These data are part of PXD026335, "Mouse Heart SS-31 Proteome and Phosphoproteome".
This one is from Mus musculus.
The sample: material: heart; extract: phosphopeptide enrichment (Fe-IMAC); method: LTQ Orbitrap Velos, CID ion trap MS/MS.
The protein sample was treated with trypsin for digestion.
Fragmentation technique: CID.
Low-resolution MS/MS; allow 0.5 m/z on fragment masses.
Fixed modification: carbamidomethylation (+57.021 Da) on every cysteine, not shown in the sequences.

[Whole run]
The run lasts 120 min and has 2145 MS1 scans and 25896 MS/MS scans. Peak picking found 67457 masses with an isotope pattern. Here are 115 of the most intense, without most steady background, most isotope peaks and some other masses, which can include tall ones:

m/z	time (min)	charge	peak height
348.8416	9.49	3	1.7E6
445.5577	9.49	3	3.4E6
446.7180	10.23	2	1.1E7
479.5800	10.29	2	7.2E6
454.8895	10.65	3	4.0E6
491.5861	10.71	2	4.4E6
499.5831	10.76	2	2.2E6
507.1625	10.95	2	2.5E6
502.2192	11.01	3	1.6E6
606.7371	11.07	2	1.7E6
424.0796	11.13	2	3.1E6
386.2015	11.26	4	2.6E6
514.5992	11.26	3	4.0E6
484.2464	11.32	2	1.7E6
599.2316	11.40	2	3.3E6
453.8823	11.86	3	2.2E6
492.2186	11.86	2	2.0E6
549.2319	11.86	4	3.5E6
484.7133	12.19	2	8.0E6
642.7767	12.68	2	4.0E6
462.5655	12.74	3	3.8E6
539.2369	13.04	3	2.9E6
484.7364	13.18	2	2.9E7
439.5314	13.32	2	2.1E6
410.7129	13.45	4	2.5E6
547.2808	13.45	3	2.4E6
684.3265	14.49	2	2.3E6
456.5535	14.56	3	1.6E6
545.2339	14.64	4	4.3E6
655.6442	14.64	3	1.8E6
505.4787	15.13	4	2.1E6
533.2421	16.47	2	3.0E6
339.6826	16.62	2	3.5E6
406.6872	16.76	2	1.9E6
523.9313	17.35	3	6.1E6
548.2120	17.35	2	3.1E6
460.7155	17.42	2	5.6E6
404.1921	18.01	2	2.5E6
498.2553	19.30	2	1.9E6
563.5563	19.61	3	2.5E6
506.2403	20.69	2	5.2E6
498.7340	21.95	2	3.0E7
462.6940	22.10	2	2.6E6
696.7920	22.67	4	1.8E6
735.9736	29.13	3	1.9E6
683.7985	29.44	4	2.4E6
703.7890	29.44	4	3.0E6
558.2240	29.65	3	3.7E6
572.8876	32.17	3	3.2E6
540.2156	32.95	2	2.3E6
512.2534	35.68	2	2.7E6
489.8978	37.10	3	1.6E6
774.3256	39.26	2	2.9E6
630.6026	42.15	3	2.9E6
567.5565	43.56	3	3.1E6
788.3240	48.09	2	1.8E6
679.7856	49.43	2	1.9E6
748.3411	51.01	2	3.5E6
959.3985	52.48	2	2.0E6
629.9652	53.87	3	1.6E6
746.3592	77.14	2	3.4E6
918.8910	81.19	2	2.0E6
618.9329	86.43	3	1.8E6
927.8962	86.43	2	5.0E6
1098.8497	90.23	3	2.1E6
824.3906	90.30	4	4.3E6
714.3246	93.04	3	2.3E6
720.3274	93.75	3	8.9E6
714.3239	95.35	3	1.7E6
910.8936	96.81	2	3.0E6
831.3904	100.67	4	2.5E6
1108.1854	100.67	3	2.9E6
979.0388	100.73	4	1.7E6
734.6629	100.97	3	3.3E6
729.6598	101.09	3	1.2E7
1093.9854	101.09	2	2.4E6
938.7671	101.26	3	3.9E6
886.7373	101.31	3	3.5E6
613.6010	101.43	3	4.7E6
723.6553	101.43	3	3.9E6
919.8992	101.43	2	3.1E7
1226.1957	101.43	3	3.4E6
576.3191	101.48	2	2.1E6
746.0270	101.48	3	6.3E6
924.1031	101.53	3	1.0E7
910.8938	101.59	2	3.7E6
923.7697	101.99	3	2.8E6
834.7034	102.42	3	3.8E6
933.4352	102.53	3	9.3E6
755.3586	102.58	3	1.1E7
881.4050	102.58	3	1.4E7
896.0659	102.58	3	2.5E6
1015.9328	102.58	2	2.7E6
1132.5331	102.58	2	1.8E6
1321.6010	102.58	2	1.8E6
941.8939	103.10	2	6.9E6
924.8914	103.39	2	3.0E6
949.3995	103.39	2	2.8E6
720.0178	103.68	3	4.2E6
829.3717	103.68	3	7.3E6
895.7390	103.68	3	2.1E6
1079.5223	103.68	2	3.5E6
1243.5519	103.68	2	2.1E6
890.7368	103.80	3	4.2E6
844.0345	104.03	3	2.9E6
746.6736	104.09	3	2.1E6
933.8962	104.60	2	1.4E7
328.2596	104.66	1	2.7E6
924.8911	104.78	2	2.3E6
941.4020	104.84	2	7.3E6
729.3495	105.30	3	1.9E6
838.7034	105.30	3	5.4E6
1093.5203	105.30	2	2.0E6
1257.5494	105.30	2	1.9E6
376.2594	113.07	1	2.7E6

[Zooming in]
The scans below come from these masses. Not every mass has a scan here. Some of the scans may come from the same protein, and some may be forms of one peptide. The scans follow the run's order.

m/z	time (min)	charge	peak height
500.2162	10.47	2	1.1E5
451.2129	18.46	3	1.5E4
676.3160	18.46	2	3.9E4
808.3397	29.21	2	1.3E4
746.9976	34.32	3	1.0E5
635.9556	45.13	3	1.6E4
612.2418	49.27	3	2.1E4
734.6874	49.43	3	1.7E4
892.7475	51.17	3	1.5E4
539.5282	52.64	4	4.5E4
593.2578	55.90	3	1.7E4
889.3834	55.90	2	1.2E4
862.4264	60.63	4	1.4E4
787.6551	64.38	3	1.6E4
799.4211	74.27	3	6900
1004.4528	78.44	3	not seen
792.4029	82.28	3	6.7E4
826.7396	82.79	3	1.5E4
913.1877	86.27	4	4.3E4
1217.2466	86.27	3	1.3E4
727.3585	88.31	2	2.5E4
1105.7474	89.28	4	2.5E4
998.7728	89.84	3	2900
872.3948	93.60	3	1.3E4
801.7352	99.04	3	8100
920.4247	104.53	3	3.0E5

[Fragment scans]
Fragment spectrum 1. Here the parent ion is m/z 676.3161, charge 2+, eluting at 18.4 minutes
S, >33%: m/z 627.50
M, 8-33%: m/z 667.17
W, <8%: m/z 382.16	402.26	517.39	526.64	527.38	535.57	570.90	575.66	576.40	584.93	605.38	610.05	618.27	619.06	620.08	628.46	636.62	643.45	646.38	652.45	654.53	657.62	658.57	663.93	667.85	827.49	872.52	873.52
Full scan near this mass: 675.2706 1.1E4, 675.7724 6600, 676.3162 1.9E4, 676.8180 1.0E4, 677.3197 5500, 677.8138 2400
Likeliest peptide: LAQS(+79.97)PEEDKVR
P(correct): 99%
Next best: none in contention
Fragment ions:
627.50 → precursor-H3PO4 2+
667.17 → precursor-H2O 2+
872.52 → y7
382.16 → b4-H3PO4
873.52 → y7 isotope

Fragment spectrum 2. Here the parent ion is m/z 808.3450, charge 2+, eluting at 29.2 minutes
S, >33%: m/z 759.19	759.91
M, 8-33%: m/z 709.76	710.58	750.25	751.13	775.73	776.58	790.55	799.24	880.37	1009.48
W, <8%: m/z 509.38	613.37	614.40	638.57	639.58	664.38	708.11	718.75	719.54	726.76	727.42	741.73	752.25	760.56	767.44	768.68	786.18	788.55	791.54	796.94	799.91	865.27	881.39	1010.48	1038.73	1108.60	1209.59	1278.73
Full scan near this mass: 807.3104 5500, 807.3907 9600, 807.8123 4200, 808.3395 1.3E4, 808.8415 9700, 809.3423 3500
Likeliest peptide: (-17.03)-QKS(+79.97)TVEESSEEATK
P(correct): 90%
Next best: (-17.03)-QKST(+79.97)VEESSEEATK (prob. 5%)
Fragment ions (first sequence):
759.19 → precursor-H3PO4 2+
751.13 → y7
799.24 → precursor-H2O 2+
1009.48 → y9
880.37 → y8
1010.48 → y9 isotope
1108.60 → y10
664.38 → y6
767.44 → b7-H3PO4
752.25 → y7 isotope
509.38 → b5-H3PO4
881.39 → y8 isotope
638.57 → b6-H3PO4
1278.73 → y12-H3PO4
865.27 → b7
1209.59 → y11

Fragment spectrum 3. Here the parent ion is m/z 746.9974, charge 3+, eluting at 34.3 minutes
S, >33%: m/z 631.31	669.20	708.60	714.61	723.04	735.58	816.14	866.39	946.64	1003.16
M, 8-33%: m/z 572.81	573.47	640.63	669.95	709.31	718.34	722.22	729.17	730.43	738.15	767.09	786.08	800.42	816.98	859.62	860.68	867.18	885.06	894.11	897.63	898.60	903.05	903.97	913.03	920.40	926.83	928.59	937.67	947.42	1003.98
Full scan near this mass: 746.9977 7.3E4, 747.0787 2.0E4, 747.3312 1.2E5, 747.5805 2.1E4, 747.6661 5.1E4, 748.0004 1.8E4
Likeliest peptide: SFISSSPSS(+79.97)PSRAQDHESPR
P(correct): 45%
Next best: SFISSSPSSPSRAQDHES(+79.97)PR (prob. 25%); SFISSSPS(+79.97)SPSRAQDHESPR (prob. 15%)
Fragment ions (first sequence):
946.64 → y17 2+
714.61 → precursor-H3PO4 3+
816.14 → y14 2+
669.20 → y18 3+
1003.16 → y18 2+
631.31 → y17 3+ or y11-H2O 2+
903.05 → y16 2+
859.62 → y15 2+
767.09 → y14-H3PO4 2+ or y13 2+
640.63 → y11 2+
897.63 → y17-H3PO4 2+
718.34 → y13-H3PO4 2+ or y19 3+
572.81 → b11 2+

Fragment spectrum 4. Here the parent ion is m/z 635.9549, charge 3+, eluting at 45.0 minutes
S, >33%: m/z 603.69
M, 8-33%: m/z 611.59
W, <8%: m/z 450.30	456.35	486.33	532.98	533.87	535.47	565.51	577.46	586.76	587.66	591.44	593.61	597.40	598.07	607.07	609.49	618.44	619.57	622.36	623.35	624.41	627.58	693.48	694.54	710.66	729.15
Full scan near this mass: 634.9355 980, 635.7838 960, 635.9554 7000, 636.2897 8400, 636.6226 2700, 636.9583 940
Likeliest peptide: SLERPSS(+79.97)SASMAGDFRK
P(correct): 40%
Next best: SLERPS(+79.97)SSASMAGDFRK (prob. 30%); SLERPSSS(+79.97)ASMAGDFRK (prob. 20%); SLERPSSSAS(+79.97)MAGDFRK (prob. 10%)
Fragment ions (first sequence):
603.69 → precursor-H3PO4 3+
693.48 → y6
456.35 → y8 2+
450.30 → y3
694.54 → y6 isotope

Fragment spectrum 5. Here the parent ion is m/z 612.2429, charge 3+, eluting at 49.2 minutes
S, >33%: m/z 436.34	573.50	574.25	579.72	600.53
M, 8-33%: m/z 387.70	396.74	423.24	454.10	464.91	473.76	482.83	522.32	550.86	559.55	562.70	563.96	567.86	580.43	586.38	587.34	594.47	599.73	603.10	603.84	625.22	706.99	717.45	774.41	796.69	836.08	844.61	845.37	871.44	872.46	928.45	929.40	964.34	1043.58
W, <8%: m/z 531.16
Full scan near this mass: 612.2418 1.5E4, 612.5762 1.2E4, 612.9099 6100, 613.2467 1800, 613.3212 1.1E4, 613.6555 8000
Likeliest peptide: RHS(+79.97)DTDDGPGMYFEK
P(correct): 80%
Next best: RHSDT(+79.97)DDGPGMYFEK (prob. 15%)
Fragment ions (first sequence):
579.72 → precursor-H3PO4 3+
436.34 → y7 2+
482.83 → b8 2+
586.38 → y4
550.86 → b10-H2O 2+
836.08 → b14-H2O 2+
454.10 → b7 2+
871.44 → y7
774.41 → y6
928.45 → y8
396.74 → b6 2+
464.91 → y8 2+
872.46 → y7 isotope
706.99 → b12 2+
964.34 → b8
1043.58 → y9
717.45 → y5
522.32 → y9 2+ or b9-H2O 2+
929.40 → y8 isotope
387.70 → y6 2+ or b6-H2O 2+
423.24 → y3
625.22 → b11 2+
473.76 → b8-H2O 2+

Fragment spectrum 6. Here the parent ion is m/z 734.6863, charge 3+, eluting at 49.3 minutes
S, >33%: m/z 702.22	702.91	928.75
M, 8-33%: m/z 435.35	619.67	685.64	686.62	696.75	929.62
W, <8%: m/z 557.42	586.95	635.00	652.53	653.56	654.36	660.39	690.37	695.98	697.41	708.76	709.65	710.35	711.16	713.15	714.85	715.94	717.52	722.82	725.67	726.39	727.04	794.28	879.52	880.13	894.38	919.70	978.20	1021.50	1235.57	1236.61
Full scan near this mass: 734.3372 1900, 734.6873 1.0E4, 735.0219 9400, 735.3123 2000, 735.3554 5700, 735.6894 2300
Likeliest peptide: SCVPAPRPSAPDLS(+79.97)PTRTGR
P(correct): 75%
Next best: SCVPAPRPSAPDLSPTRT(+79.97)GR (prob. 5%); SCVPAPRPSAPDLSPT(+79.97)RTGR (prob. 5%)
Fragment ions (first sequence):
702.22 → precursor-H3PO4 3+
928.75 → y17 2+
435.35 → y8-H3PO4 2+
1235.57 → b12
1236.61 → b12 isotope
978.20 → y18 2+
879.52 → y17-H3PO4 2+

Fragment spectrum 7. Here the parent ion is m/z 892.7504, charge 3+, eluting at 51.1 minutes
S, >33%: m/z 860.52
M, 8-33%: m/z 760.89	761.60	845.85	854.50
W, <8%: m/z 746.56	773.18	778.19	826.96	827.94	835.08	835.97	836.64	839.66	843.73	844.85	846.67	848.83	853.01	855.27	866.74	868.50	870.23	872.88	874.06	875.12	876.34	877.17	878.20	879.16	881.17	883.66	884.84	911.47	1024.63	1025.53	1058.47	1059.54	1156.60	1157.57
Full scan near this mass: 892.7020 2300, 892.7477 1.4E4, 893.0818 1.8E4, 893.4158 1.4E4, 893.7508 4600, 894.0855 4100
Likeliest peptide: GLGDQSSSRTS(+79.97)PGRADLPGSSSTFTK
P(correct): 35%
Next best: GLGDQSSS(+79.97)RTSPGRADLPGSSSTFTK (prob. 10%); GLGDQS(+79.97)SSRTSPGRADLPGSSSTFTK (prob. 5%); GLGDQSS(+79.97)SRTSPGRADLPGSSSTFTK (prob. 5%)
Fragment ions (first sequence):
860.52 → precursor-H3PO4 3+
845.85 → y17-H3PO4 2+
1058.47 → b11-H3PO4
1024.63 → y10
1156.60 → b11
1059.54 → b11-H3PO4 isotope
1025.53 → y10 isotope
1157.57 → b11 isotope

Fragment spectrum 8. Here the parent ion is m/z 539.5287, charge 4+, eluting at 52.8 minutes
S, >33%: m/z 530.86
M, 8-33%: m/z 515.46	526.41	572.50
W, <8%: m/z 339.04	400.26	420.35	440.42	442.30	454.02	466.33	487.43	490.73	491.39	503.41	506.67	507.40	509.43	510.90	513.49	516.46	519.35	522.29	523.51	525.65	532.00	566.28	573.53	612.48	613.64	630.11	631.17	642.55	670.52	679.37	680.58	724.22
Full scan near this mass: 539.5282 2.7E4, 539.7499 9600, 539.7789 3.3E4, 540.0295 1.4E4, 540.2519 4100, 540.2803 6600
Likeliest peptide: KPLSVSPSTDGLRSPS(+79.97)PPPR
P(correct): 45%
Next best: KPLSVSPSTDGLRS(+79.97)PSPPPR (prob. 40%)
Fragment ions (first sequence):
572.50 → y10 2+
526.41 → b11-H2O 2+
630.11 → y11 2+
506.67 → b10 2+
612.48 → b6
613.64 → b6 isotope

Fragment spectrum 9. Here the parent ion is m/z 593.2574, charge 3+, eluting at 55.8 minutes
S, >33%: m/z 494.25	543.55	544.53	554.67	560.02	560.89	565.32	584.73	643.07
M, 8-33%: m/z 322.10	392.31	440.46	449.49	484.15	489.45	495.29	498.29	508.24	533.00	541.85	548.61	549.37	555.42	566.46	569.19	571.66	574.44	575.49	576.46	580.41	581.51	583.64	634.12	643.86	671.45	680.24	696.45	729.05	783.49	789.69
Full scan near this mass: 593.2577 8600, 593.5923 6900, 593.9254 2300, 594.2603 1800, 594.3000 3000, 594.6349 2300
Likeliest peptide: SLERPSS(+79.97)SASMAGDFR
P(correct): 40%
Next best: SLERPSSS(+79.97)ASMAGDFR (prob. 25%); SLERPS(+79.97)SSASMAGDFR (prob. 15%); S(+79.97)LERPSSSASMAGDFR (prob. 15%)
Fragment ions (first sequence):
643.07 → b12 2+
560.89 → precursor-H3PO4 3+
554.67 → y10 2+
494.25 → y4
565.32 → y5
583.64 → b5
495.29 → y4 isotope
783.49 → y7
566.46 → y5 isotope
322.10 → y2
696.45 → y6
541.85 → b10 2+
789.69 → y14 2+
392.31 → y7 2+
498.29 → b9 2+
671.45 → b13 2+
729.05 → b14 2+
449.49 → b9-H3PO4 2+
489.45 → b9-H2O 2+

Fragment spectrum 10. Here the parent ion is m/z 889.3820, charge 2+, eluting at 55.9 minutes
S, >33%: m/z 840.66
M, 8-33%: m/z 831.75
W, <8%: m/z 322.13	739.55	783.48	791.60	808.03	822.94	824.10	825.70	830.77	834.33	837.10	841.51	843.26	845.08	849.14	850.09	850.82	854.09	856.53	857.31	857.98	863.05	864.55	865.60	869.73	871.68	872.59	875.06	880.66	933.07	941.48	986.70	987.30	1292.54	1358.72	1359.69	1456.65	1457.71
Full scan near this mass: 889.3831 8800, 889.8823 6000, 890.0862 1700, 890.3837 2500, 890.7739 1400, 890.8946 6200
Likeliest peptide: SLERPSS(+79.97)SASMAGDFR
P(correct): 50%
Next best: SLERPS(+79.97)SSASMAGDFR (prob. 30%); S(+79.97)LERPSSSASMAGDFR (prob. 5%)
Fragment ions (first sequence):
840.66 → precursor-H3PO4 2+
322.13 → y2
1358.72 → b14-H3PO4
1456.65 → b14
941.48 → y9
1457.71 → b14 isotope
1292.54 → y12
739.55 → b7-H3PO4
1359.69 → b14-H3PO4 isotope

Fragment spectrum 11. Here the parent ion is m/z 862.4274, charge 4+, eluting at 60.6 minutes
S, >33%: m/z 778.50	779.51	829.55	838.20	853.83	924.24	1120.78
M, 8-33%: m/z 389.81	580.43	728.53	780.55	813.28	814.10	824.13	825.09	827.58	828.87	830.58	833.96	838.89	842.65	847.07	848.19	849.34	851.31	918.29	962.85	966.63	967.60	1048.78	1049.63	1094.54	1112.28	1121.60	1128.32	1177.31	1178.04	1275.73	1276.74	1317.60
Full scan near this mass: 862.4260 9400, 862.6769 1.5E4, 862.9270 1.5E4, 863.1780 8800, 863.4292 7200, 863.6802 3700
Likeliest peptide: LLRQS(+79.97)PPLAGREEEPGLGDSGIQSTPGSGHAPR
P(correct): 90%
Next best: none in contention
Fragment ions:
924.24 → y28 3+
778.50 → y8
1120.78 → b21 2+
779.51 → y8 isotope
838.20 → precursor-H3PO4 4+
1177.31 → b22 2+
962.85 → b17 2+
580.43 → b5-H3PO4
1048.78 → b19 2+
828.87 → b14 2+ or b15-H3PO4 2+
966.63 → y10
389.81 → y8 2+
967.60 → y10 isotope
1128.32 → b22-H3PO4 2+
1094.54 → y11
1275.73 → b24-H2O 2+
728.53 → b20 3+

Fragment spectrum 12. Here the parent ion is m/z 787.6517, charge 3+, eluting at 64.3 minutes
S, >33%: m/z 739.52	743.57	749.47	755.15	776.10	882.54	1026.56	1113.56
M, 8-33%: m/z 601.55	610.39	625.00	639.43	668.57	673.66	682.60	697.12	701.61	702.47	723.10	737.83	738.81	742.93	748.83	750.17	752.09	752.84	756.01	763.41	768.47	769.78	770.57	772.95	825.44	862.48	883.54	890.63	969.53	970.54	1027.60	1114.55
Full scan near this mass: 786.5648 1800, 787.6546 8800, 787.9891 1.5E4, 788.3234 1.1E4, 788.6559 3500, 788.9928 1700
Likeliest peptide: AS(+79.97)SKGAGGYTCQSGSGWDEFTK
P(correct): 40%
Next best: ASS(+79.97)KGAGGYTCQSGSGWDEFTK (prob. 40%); ASSKGAGGYT(+79.97)CQSGSGWDEFTK (prob. 5%)
Fragment ions (first sequence):
755.15 → precursor-H3PO4 3+
882.54 → y7
1113.56 → y10
1026.56 → y9
639.43 → y5
890.63 → y16 2+
752.09 → y13 2+
1114.55 → y10 isotope
1027.60 → y9 isotope
969.53 → y8
668.57 → b13 2+
701.61 → y12 2+
625.00 → b12 2+
697.12 → b14 2+
825.44 → y6
970.54 → y8 isotope
883.54 → y7 isotope

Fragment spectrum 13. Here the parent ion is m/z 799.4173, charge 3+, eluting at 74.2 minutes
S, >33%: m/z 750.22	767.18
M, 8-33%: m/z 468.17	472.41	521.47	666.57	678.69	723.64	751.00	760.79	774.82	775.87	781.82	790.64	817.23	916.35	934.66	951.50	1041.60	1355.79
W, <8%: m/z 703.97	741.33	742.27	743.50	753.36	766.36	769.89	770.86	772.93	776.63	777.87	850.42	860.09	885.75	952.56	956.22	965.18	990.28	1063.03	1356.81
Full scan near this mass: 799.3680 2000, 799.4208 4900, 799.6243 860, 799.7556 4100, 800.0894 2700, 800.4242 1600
Likeliest peptide: SSILQHERPPPLPPT(+79.97)PTPVPR
P(correct): 70%
Next best: SSILQHERPPPLPPTPT(+79.97)PVPR (prob. 20%)
Fragment ions (first sequence):
767.18 → precursor-H3PO4 3+
678.69 → b12 2+
817.23 → b15-H3PO4 2+ or y15-H3PO4 2+
521.47 → y9 2+
951.50 → b8
1355.79 → b12
916.35 → b17-H3PO4 2+
723.64 → y13 2+
472.41 → y9-H3PO4 2+
468.17 → y4
934.66 → y16 2+
1041.60 → y9
1356.81 → b12 isotope
885.75 → y16-H3PO4 2+
952.56 → b8 isotope
703.97 → y18 3+
956.22 → b17-H2O 2+

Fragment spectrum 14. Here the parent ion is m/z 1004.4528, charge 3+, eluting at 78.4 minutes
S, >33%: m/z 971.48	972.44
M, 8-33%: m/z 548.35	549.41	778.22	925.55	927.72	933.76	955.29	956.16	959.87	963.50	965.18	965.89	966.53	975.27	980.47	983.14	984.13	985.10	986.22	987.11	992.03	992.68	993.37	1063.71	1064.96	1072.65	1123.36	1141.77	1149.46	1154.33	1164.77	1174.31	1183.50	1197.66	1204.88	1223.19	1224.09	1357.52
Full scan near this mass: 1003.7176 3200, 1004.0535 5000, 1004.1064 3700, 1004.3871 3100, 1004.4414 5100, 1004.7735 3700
Likeliest peptide: SLDSAETYSQHAQSLDGTM(+15.99)GSS(+79.97)IPLYR selected as M+1
P(correct): 30%
Next best: SLDSAETYSQHAQSLDGTM(+15.99)GS(+79.97)SIPLYR selected as M+1 (prob. 20%); SLDSAETYSQHAQS(+79.97)LDGTM(+15.99)GSSIPLYR selected as M+1 (prob. 15%)
Fragment ions (first sequence):
971.48 → precursor-H3PO4 3+
965.18 → y17 2+
548.35 → y4
975.27 → y26 3+
1072.65 → y19 2+
1223.19 → b23-H2O 2+
1204.88 → y21 2+
1154.33 → y20 2+
549.41 → y4 isotope

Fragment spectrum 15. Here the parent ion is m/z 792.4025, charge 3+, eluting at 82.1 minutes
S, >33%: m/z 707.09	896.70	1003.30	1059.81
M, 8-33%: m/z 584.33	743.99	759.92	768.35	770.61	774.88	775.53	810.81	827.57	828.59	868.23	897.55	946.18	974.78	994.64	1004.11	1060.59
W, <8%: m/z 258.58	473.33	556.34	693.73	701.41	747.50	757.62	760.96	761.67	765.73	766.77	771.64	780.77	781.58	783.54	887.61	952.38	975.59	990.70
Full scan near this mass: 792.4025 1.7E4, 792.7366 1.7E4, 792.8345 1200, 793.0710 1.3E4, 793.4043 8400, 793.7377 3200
Likeliest peptide: AWIGGVGDCKLGGNYGPTVAVQR
P(correct): 99%
Next best: none in contention
Fragment ions:
1003.30 → y20 2+
896.70 → y17 2+
707.09 → y21 3+
1059.81 → y21 2+
974.78 → y19 2+
827.57 → y8
770.61 → y7
774.88 → b15 2+
868.23 → y16 2+
946.18 → y18 2+
828.59 → y8 isotope
810.81 → y15 2+
584.33 → b6
952.38 → b19 2+
693.73 → b14 2+
473.33 → y4
771.64 → y7 isotope
990.70 → y9
887.61 → y17-H2O 2+

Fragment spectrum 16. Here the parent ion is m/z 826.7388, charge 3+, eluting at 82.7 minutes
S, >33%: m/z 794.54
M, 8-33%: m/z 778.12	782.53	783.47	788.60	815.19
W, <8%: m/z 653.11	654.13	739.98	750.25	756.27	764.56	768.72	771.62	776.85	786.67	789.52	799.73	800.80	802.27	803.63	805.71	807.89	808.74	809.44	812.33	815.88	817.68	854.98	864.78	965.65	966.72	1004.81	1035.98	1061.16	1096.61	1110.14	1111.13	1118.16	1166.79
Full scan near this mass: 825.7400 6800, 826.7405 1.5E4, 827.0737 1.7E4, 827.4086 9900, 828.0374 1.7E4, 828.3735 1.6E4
Likeliest peptide: DQQRGSFSST(+79.97)PELGHTSPLLLK
P(correct): 35%
Next best: DQQRGSFSS(+79.97)TPELGHTSPLLLK (prob. 25%); DQQRGSFS(+79.97)STPELGHTSPLLLK (prob. 15%); DQQRGSFSSTPELGHTS(+79.97)PLLLK (prob. 10%)
Fragment ions (first sequence):
794.54 → precursor-H3PO4 3+
788.60 → y21 3+
782.53 → y21-H2O 3+
778.12 → y14-H2O 2+ or b21 3+
653.11 → y12 2+
965.65 → y9
1061.16 → b20-H3PO4 2+
1166.79 → b21 2+

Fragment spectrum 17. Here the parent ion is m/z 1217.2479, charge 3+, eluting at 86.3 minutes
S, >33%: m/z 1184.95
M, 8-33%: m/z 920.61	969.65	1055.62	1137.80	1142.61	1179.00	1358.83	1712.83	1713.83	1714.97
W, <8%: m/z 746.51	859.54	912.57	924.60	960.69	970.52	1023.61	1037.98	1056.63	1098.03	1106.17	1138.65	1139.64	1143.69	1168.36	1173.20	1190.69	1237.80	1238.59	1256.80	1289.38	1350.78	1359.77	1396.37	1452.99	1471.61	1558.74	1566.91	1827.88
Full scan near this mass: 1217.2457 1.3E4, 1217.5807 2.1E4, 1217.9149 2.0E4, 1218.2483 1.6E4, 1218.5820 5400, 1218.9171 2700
Likeliest peptide: KRNS(+79.97)LESQDVLTNQEDGPSISESPVLNIENEK
P(correct): 45%
Next best: KRNSLES(+79.97)QDVLTNQEDGPSISESPVLNIENEK (prob. 40%)
Fragment ions (first sequence):
1184.95 → precursor-H3PO4 3+
920.61 → b16-H3PO4 2+
969.65 → b16 2+
1713.83 → y16 isotope
1358.83 → y12
1712.83 → y16
1142.61 → y10
1055.62 → y9
1137.80 → b20-H2O 2+
1452.99 → b26 2+
1098.03 → b20-H3PO4 2+
859.54 → y7
1139.64 → b10-H3PO4
746.51 → y6
1056.63 → y9 isotope
1143.69 → y10 isotope
1023.61 → b8
1558.74 → y14
1359.77 → y12 isotope
1350.78 → b11
1237.80 → b10
1256.80 → y23 2+
1827.88 → y17
1396.37 → b25 2+

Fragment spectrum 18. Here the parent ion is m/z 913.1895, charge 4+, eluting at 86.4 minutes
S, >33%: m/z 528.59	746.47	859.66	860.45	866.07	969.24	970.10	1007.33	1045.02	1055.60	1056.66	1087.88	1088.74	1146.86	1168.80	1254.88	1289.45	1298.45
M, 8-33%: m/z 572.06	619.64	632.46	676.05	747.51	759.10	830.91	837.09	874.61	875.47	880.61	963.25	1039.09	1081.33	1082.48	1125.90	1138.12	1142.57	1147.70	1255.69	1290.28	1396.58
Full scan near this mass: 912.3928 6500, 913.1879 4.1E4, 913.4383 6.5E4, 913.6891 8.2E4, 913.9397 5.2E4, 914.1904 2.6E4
Likeliest peptide: KRNSLES(+79.97)QDVLTNQEDGPSISESPVLNIENEK
P(correct): 30%
Next best: KRNS(+79.97)LESQDVLTNQEDGPSISESPVLNIENEK (prob. 30%); KRNSLESQDVLTNQEDGPS(+79.97)ISESPVLNIENEK (prob. 15%); KRNSLESQDVLT(+79.97)NQEDGPSISESPVLNIENEK (prob. 5%)
Fragment ions (first sequence):
866.07 → b23 3+
1055.60 → y9
859.66 → y7
969.24 → b26 3+ or b16 2+
1087.88 → b29 3+
746.47 → y6
1298.45 → b23 2+
1254.88 → b22 2+
1146.86 → b20 2+
528.59 → y9 2+
1056.66 → y9 isotope
837.09 → b22 3+
1125.90 → b30 3+
1396.58 → b25 2+
572.06 → y10 2+
619.64 → b10 2+
1081.33 → b19-H2O 2+
676.05 → b11 2+
1142.57 → y10
747.51 → y6 isotope
632.46 → y5

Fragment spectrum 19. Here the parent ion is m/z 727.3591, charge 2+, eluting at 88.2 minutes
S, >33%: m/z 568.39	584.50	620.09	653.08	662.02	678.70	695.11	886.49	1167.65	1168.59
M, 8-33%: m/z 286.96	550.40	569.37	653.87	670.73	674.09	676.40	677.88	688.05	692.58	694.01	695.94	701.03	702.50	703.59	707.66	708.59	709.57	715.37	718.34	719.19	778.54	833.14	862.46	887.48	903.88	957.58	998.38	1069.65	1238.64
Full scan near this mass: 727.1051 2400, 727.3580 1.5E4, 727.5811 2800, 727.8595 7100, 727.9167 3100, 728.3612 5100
Likeliest peptide: SQAPLAPIHT(+79.97)PEL
P(correct): 99%
Next best: none in contention
Fragment ions:
886.49 → y7
1167.65 → y10
620.09 → y11 2+
584.50 → y10 2+
662.02 → b12 2+
568.39 → b6
678.70 → precursor-H3PO4 2+
1168.59 → y10 isotope
887.48 → y7 isotope
957.58 → y8
1238.64 → y11
550.40 → b6-H2O
676.40 → y5
718.34 → precursor-H2O 2+
569.37 → b6 isotope
778.54 → b8
1069.65 → y10-H3PO4

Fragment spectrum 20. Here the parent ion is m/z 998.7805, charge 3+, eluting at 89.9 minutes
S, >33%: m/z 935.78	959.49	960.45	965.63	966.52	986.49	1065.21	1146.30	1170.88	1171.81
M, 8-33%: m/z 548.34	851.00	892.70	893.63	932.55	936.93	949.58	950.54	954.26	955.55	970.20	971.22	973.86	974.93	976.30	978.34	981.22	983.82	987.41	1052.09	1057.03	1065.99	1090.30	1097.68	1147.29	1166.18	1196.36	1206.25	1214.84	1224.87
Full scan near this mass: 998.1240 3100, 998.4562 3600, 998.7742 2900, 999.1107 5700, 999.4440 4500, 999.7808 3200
Likeliest peptide: SLDSAETYSQHAQS(+79.97)LDGTMGSSIPLYR
P(correct): 35%
Next best: SLDSAETYS(+79.97)QHAQSLDGTMGSSIPLYR (prob. 20%); SLDSAETY(+79.97)SQHAQSLDGTMGSSIPLYR (prob. 10%); SLDSAET(+79.97)YSQHAQSLDGTMGSSIPLYR (prob. 5%)
Fragment ions (first sequence):
966.52 → precursor-H3PO4 3+
935.78 → b17 2+
986.49 → b18 2+
1146.30 → y20 2+
892.70 → y8
548.34 → y4
893.63 → y8 isotope
1052.09 → b19 2+
954.26 → b9

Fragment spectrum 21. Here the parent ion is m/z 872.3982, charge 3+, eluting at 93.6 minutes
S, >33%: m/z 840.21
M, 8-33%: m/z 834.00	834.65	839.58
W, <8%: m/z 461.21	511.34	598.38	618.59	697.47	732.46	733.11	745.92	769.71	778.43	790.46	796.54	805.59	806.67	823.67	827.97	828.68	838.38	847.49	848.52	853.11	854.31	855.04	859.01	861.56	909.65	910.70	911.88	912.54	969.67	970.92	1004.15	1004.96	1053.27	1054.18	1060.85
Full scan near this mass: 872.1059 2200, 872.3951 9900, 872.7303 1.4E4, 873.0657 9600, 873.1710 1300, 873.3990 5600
Likeliest peptide: (-17.03)-QGDNIS(+79.97)DDEDEVRVALVVHSGAAR
P(correct): 99%
Next best: none in contention
Fragment ions:
840.21 → precursor-H3PO4 3+
1053.27 → y19 2+
1004.15 → y19-H3PO4 2+
697.47 → y7
969.67 → y18 2+
769.71 → b14-H3PO4 2+
861.56 → b16-H3PO4 2+
598.38 → y6

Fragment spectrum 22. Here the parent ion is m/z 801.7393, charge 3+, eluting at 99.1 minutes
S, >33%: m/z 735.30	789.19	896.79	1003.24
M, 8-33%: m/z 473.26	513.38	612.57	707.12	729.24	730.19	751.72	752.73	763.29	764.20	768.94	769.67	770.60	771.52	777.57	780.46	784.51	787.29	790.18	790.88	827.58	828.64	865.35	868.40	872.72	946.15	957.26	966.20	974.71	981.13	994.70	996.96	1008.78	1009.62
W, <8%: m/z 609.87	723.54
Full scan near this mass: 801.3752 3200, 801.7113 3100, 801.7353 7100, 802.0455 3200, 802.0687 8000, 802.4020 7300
Compared with scan 15, this peptide measures about 28.01 Da heavier. Shared peaks include that scan's y4, y7, y8, y16 2+, y17 2+, y18 2+, y19 2+ and y20 2+. Moved by the same mass, divided by the ion's charge: that scan's b15 2+ to 789.19.
Likeliest peptide: (+27.99)-AWIGGVGDCKLGGNYGPTVAVQR
P(correct): 85%
Next best: none in contention
Fragment ions:
789.19 → b15 2+
896.79 → y17 2+
1003.24 → y20 2+
827.58 → y8
784.51 → b8
770.60 → y7
473.26 → y4
974.71 → y19 2+
828.64 → y8 isotope
868.40 → y16 2+
946.15 → y18 2+
513.38 → b5
771.52 → y7 isotope
609.87 → y12 2+

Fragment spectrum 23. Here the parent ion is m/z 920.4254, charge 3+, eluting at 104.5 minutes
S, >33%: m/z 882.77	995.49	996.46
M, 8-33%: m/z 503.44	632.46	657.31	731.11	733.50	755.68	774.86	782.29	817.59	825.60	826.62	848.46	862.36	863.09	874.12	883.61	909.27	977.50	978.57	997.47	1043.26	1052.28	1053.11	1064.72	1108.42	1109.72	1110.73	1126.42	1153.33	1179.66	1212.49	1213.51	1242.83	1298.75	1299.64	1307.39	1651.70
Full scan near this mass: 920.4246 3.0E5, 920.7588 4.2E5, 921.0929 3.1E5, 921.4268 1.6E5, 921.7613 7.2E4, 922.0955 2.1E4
Likeliest peptide: SS(+79.97)SLSDPLEESSPIAAIFDTENLEK
P(correct): 40%
Next best: SSS(+79.97)LSDPLEESSPIAAIFDTENLEK (prob. 35%); S(+79.97)SSLSDPLEESSPIAAIFDTENLEK (prob. 10%); SSSLS(+79.97)DPLEESSPIAAIFDTENLEK (prob. 10%)
Fragment ions (first sequence):
995.49 → y8
882.77 → y16 2+ or b17 2+
848.46 → y7
1108.42 → y9
1052.28 → y19 2+
657.31 → b6
826.62 → b16 2+
731.11 → y13 2+
1109.72 → y20 2+
1242.83 → b23 2+
1043.26 → y19-H2O 2+
774.86 → y14 2+
1307.39 → b24 2+
733.50 → y6
978.57 → y8-NH3 or b9-H2O
503.44 → y4
1212.49 → b11
874.12 → b17-H2O 2+ or y16-NH3 2+
632.46 → y5
1651.70 → b16
977.50 → y8-H2O
1179.66 → y10
1213.51 → b11 isotope
755.68 → b14 2+
817.59 → b16-H2O 2+
1064.72 → b20 2+
1153.33 → y21 2+

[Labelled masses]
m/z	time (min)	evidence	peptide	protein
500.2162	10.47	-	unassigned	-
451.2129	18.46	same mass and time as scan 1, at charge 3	LAQS(+79.97)PEEDKVR	Cmya5
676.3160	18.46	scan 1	LAQS(+79.97)PEEDKVR	Cmya5
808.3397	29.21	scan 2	(-17.03)-QKS(+79.97)TVEESSEEATK (site uncertain)	Cmya5
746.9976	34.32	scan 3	SFISSSPSS(+79.97)PSRAQDHESPR (site uncertain)	a variant or close relative of Sorbs2
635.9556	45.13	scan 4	SLERPSS(+79.97)SASMAGDFRK (site uncertain)	Sorbs2 (or a close relative)
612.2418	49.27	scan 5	RHS(+79.97)DTDDGPGMYFEK (site uncertain)	Cmya5
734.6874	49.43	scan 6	SCVPAPRPSAPDLS(+79.97)PTRTGR (site uncertain)	Sorbs2 (or a close relative)
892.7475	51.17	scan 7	GLGDQSSSRTS(+79.97)PGRADLPGSSSTFTK (only a guess)	Sorbs2 (or a close relative), if the peptide is right
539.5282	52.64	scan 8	KPLSVSPSTDGLRSPS(+79.97)PPPR (site uncertain)	Sorbs2 (or a close relative)
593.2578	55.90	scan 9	SLERPSS(+79.97)SASMAGDFR (site uncertain)	Sorbs2 (or a close relative)
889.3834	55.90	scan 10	SLERPSS(+79.97)SASMAGDFR (site uncertain)	Sorbs2 (or a close relative)
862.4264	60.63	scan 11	LLRQS(+79.97)PPLAGREEEPGLGDSGIQSTPGSGHAPR	Zdhhc5
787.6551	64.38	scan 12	AS(+79.97)SKGAGGYTCQSGSGWDEFTK (site uncertain)	Dsp
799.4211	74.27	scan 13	SSILQHERPPPLPPT(+79.97)PTPVPR (site uncertain)	Sorbs2 (or a close relative)
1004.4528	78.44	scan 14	SLDSAETYSQHAQSLDGTM(+15.99)GSS(+79.97)IPLYR selected as M+1 (only a guess)	Sorbs2 (or a close relative), if the peptide is right
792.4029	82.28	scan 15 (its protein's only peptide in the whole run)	AWIGGVGDCKLGGNYGPTVAVQR	Bcat2 (rests on one peptide)
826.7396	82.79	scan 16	DQQRGSFSST(+79.97)PELGHTSPLLLK (site uncertain)	a variant or close relative of Cmya5
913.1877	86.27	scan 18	KRNSLES(+79.97)QDVLTNQEDGPSISESPVLNIENEK (only a guess)	Cmya5, if the peptide is right
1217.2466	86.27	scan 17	KRNS(+79.97)LESQDVLTNQEDGPSISESPVLNIENEK (site uncertain)	Cmya5
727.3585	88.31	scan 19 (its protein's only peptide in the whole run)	SQAPLAPIHT(+79.97)PEL	Popdc2 (rests on one peptide)
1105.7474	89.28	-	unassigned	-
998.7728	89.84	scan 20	SLDSAETYSQHAQS(+79.97)LDGTMGSSIPLYR (only a guess)	Sorbs2 (or a close relative), if the peptide is right
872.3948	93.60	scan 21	(-17.03)-QGDNIS(+79.97)DDEDEVRVALVVHSGAAR	Stx4
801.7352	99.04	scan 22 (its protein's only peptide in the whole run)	(+27.99)-AWIGGVGDCKLGGNYGPTVAVQR	Bcat2 (rests on one peptide)
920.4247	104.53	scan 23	SS(+79.97)SLSDPLEESSPIAAIFDTENLEK (site uncertain)	Dsp

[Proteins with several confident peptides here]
- Scans 1, 2, 5, 16 and 17: 5 peptides of Cardiomyopathy-associated protein 5 (Cmya5, Q70KF4) or of its close relatives. Scan 18 may belong here too.
- Scans 3, 4, 6, 8, 9, 10 and 13: 6 peptides of Isoform 2 of Sorbin and SH3 domain-containing protein 2 (Sorbs2, Q3UTJ2-2) or of its close relatives. Scans 7, 14 and 20 may belong here too.
- Scans 12 and 23: 2 peptides of Desmoplakin (Dsp, E9Q557). These scans cover residues 176-197 and 2618-2642 of its 2883 residues.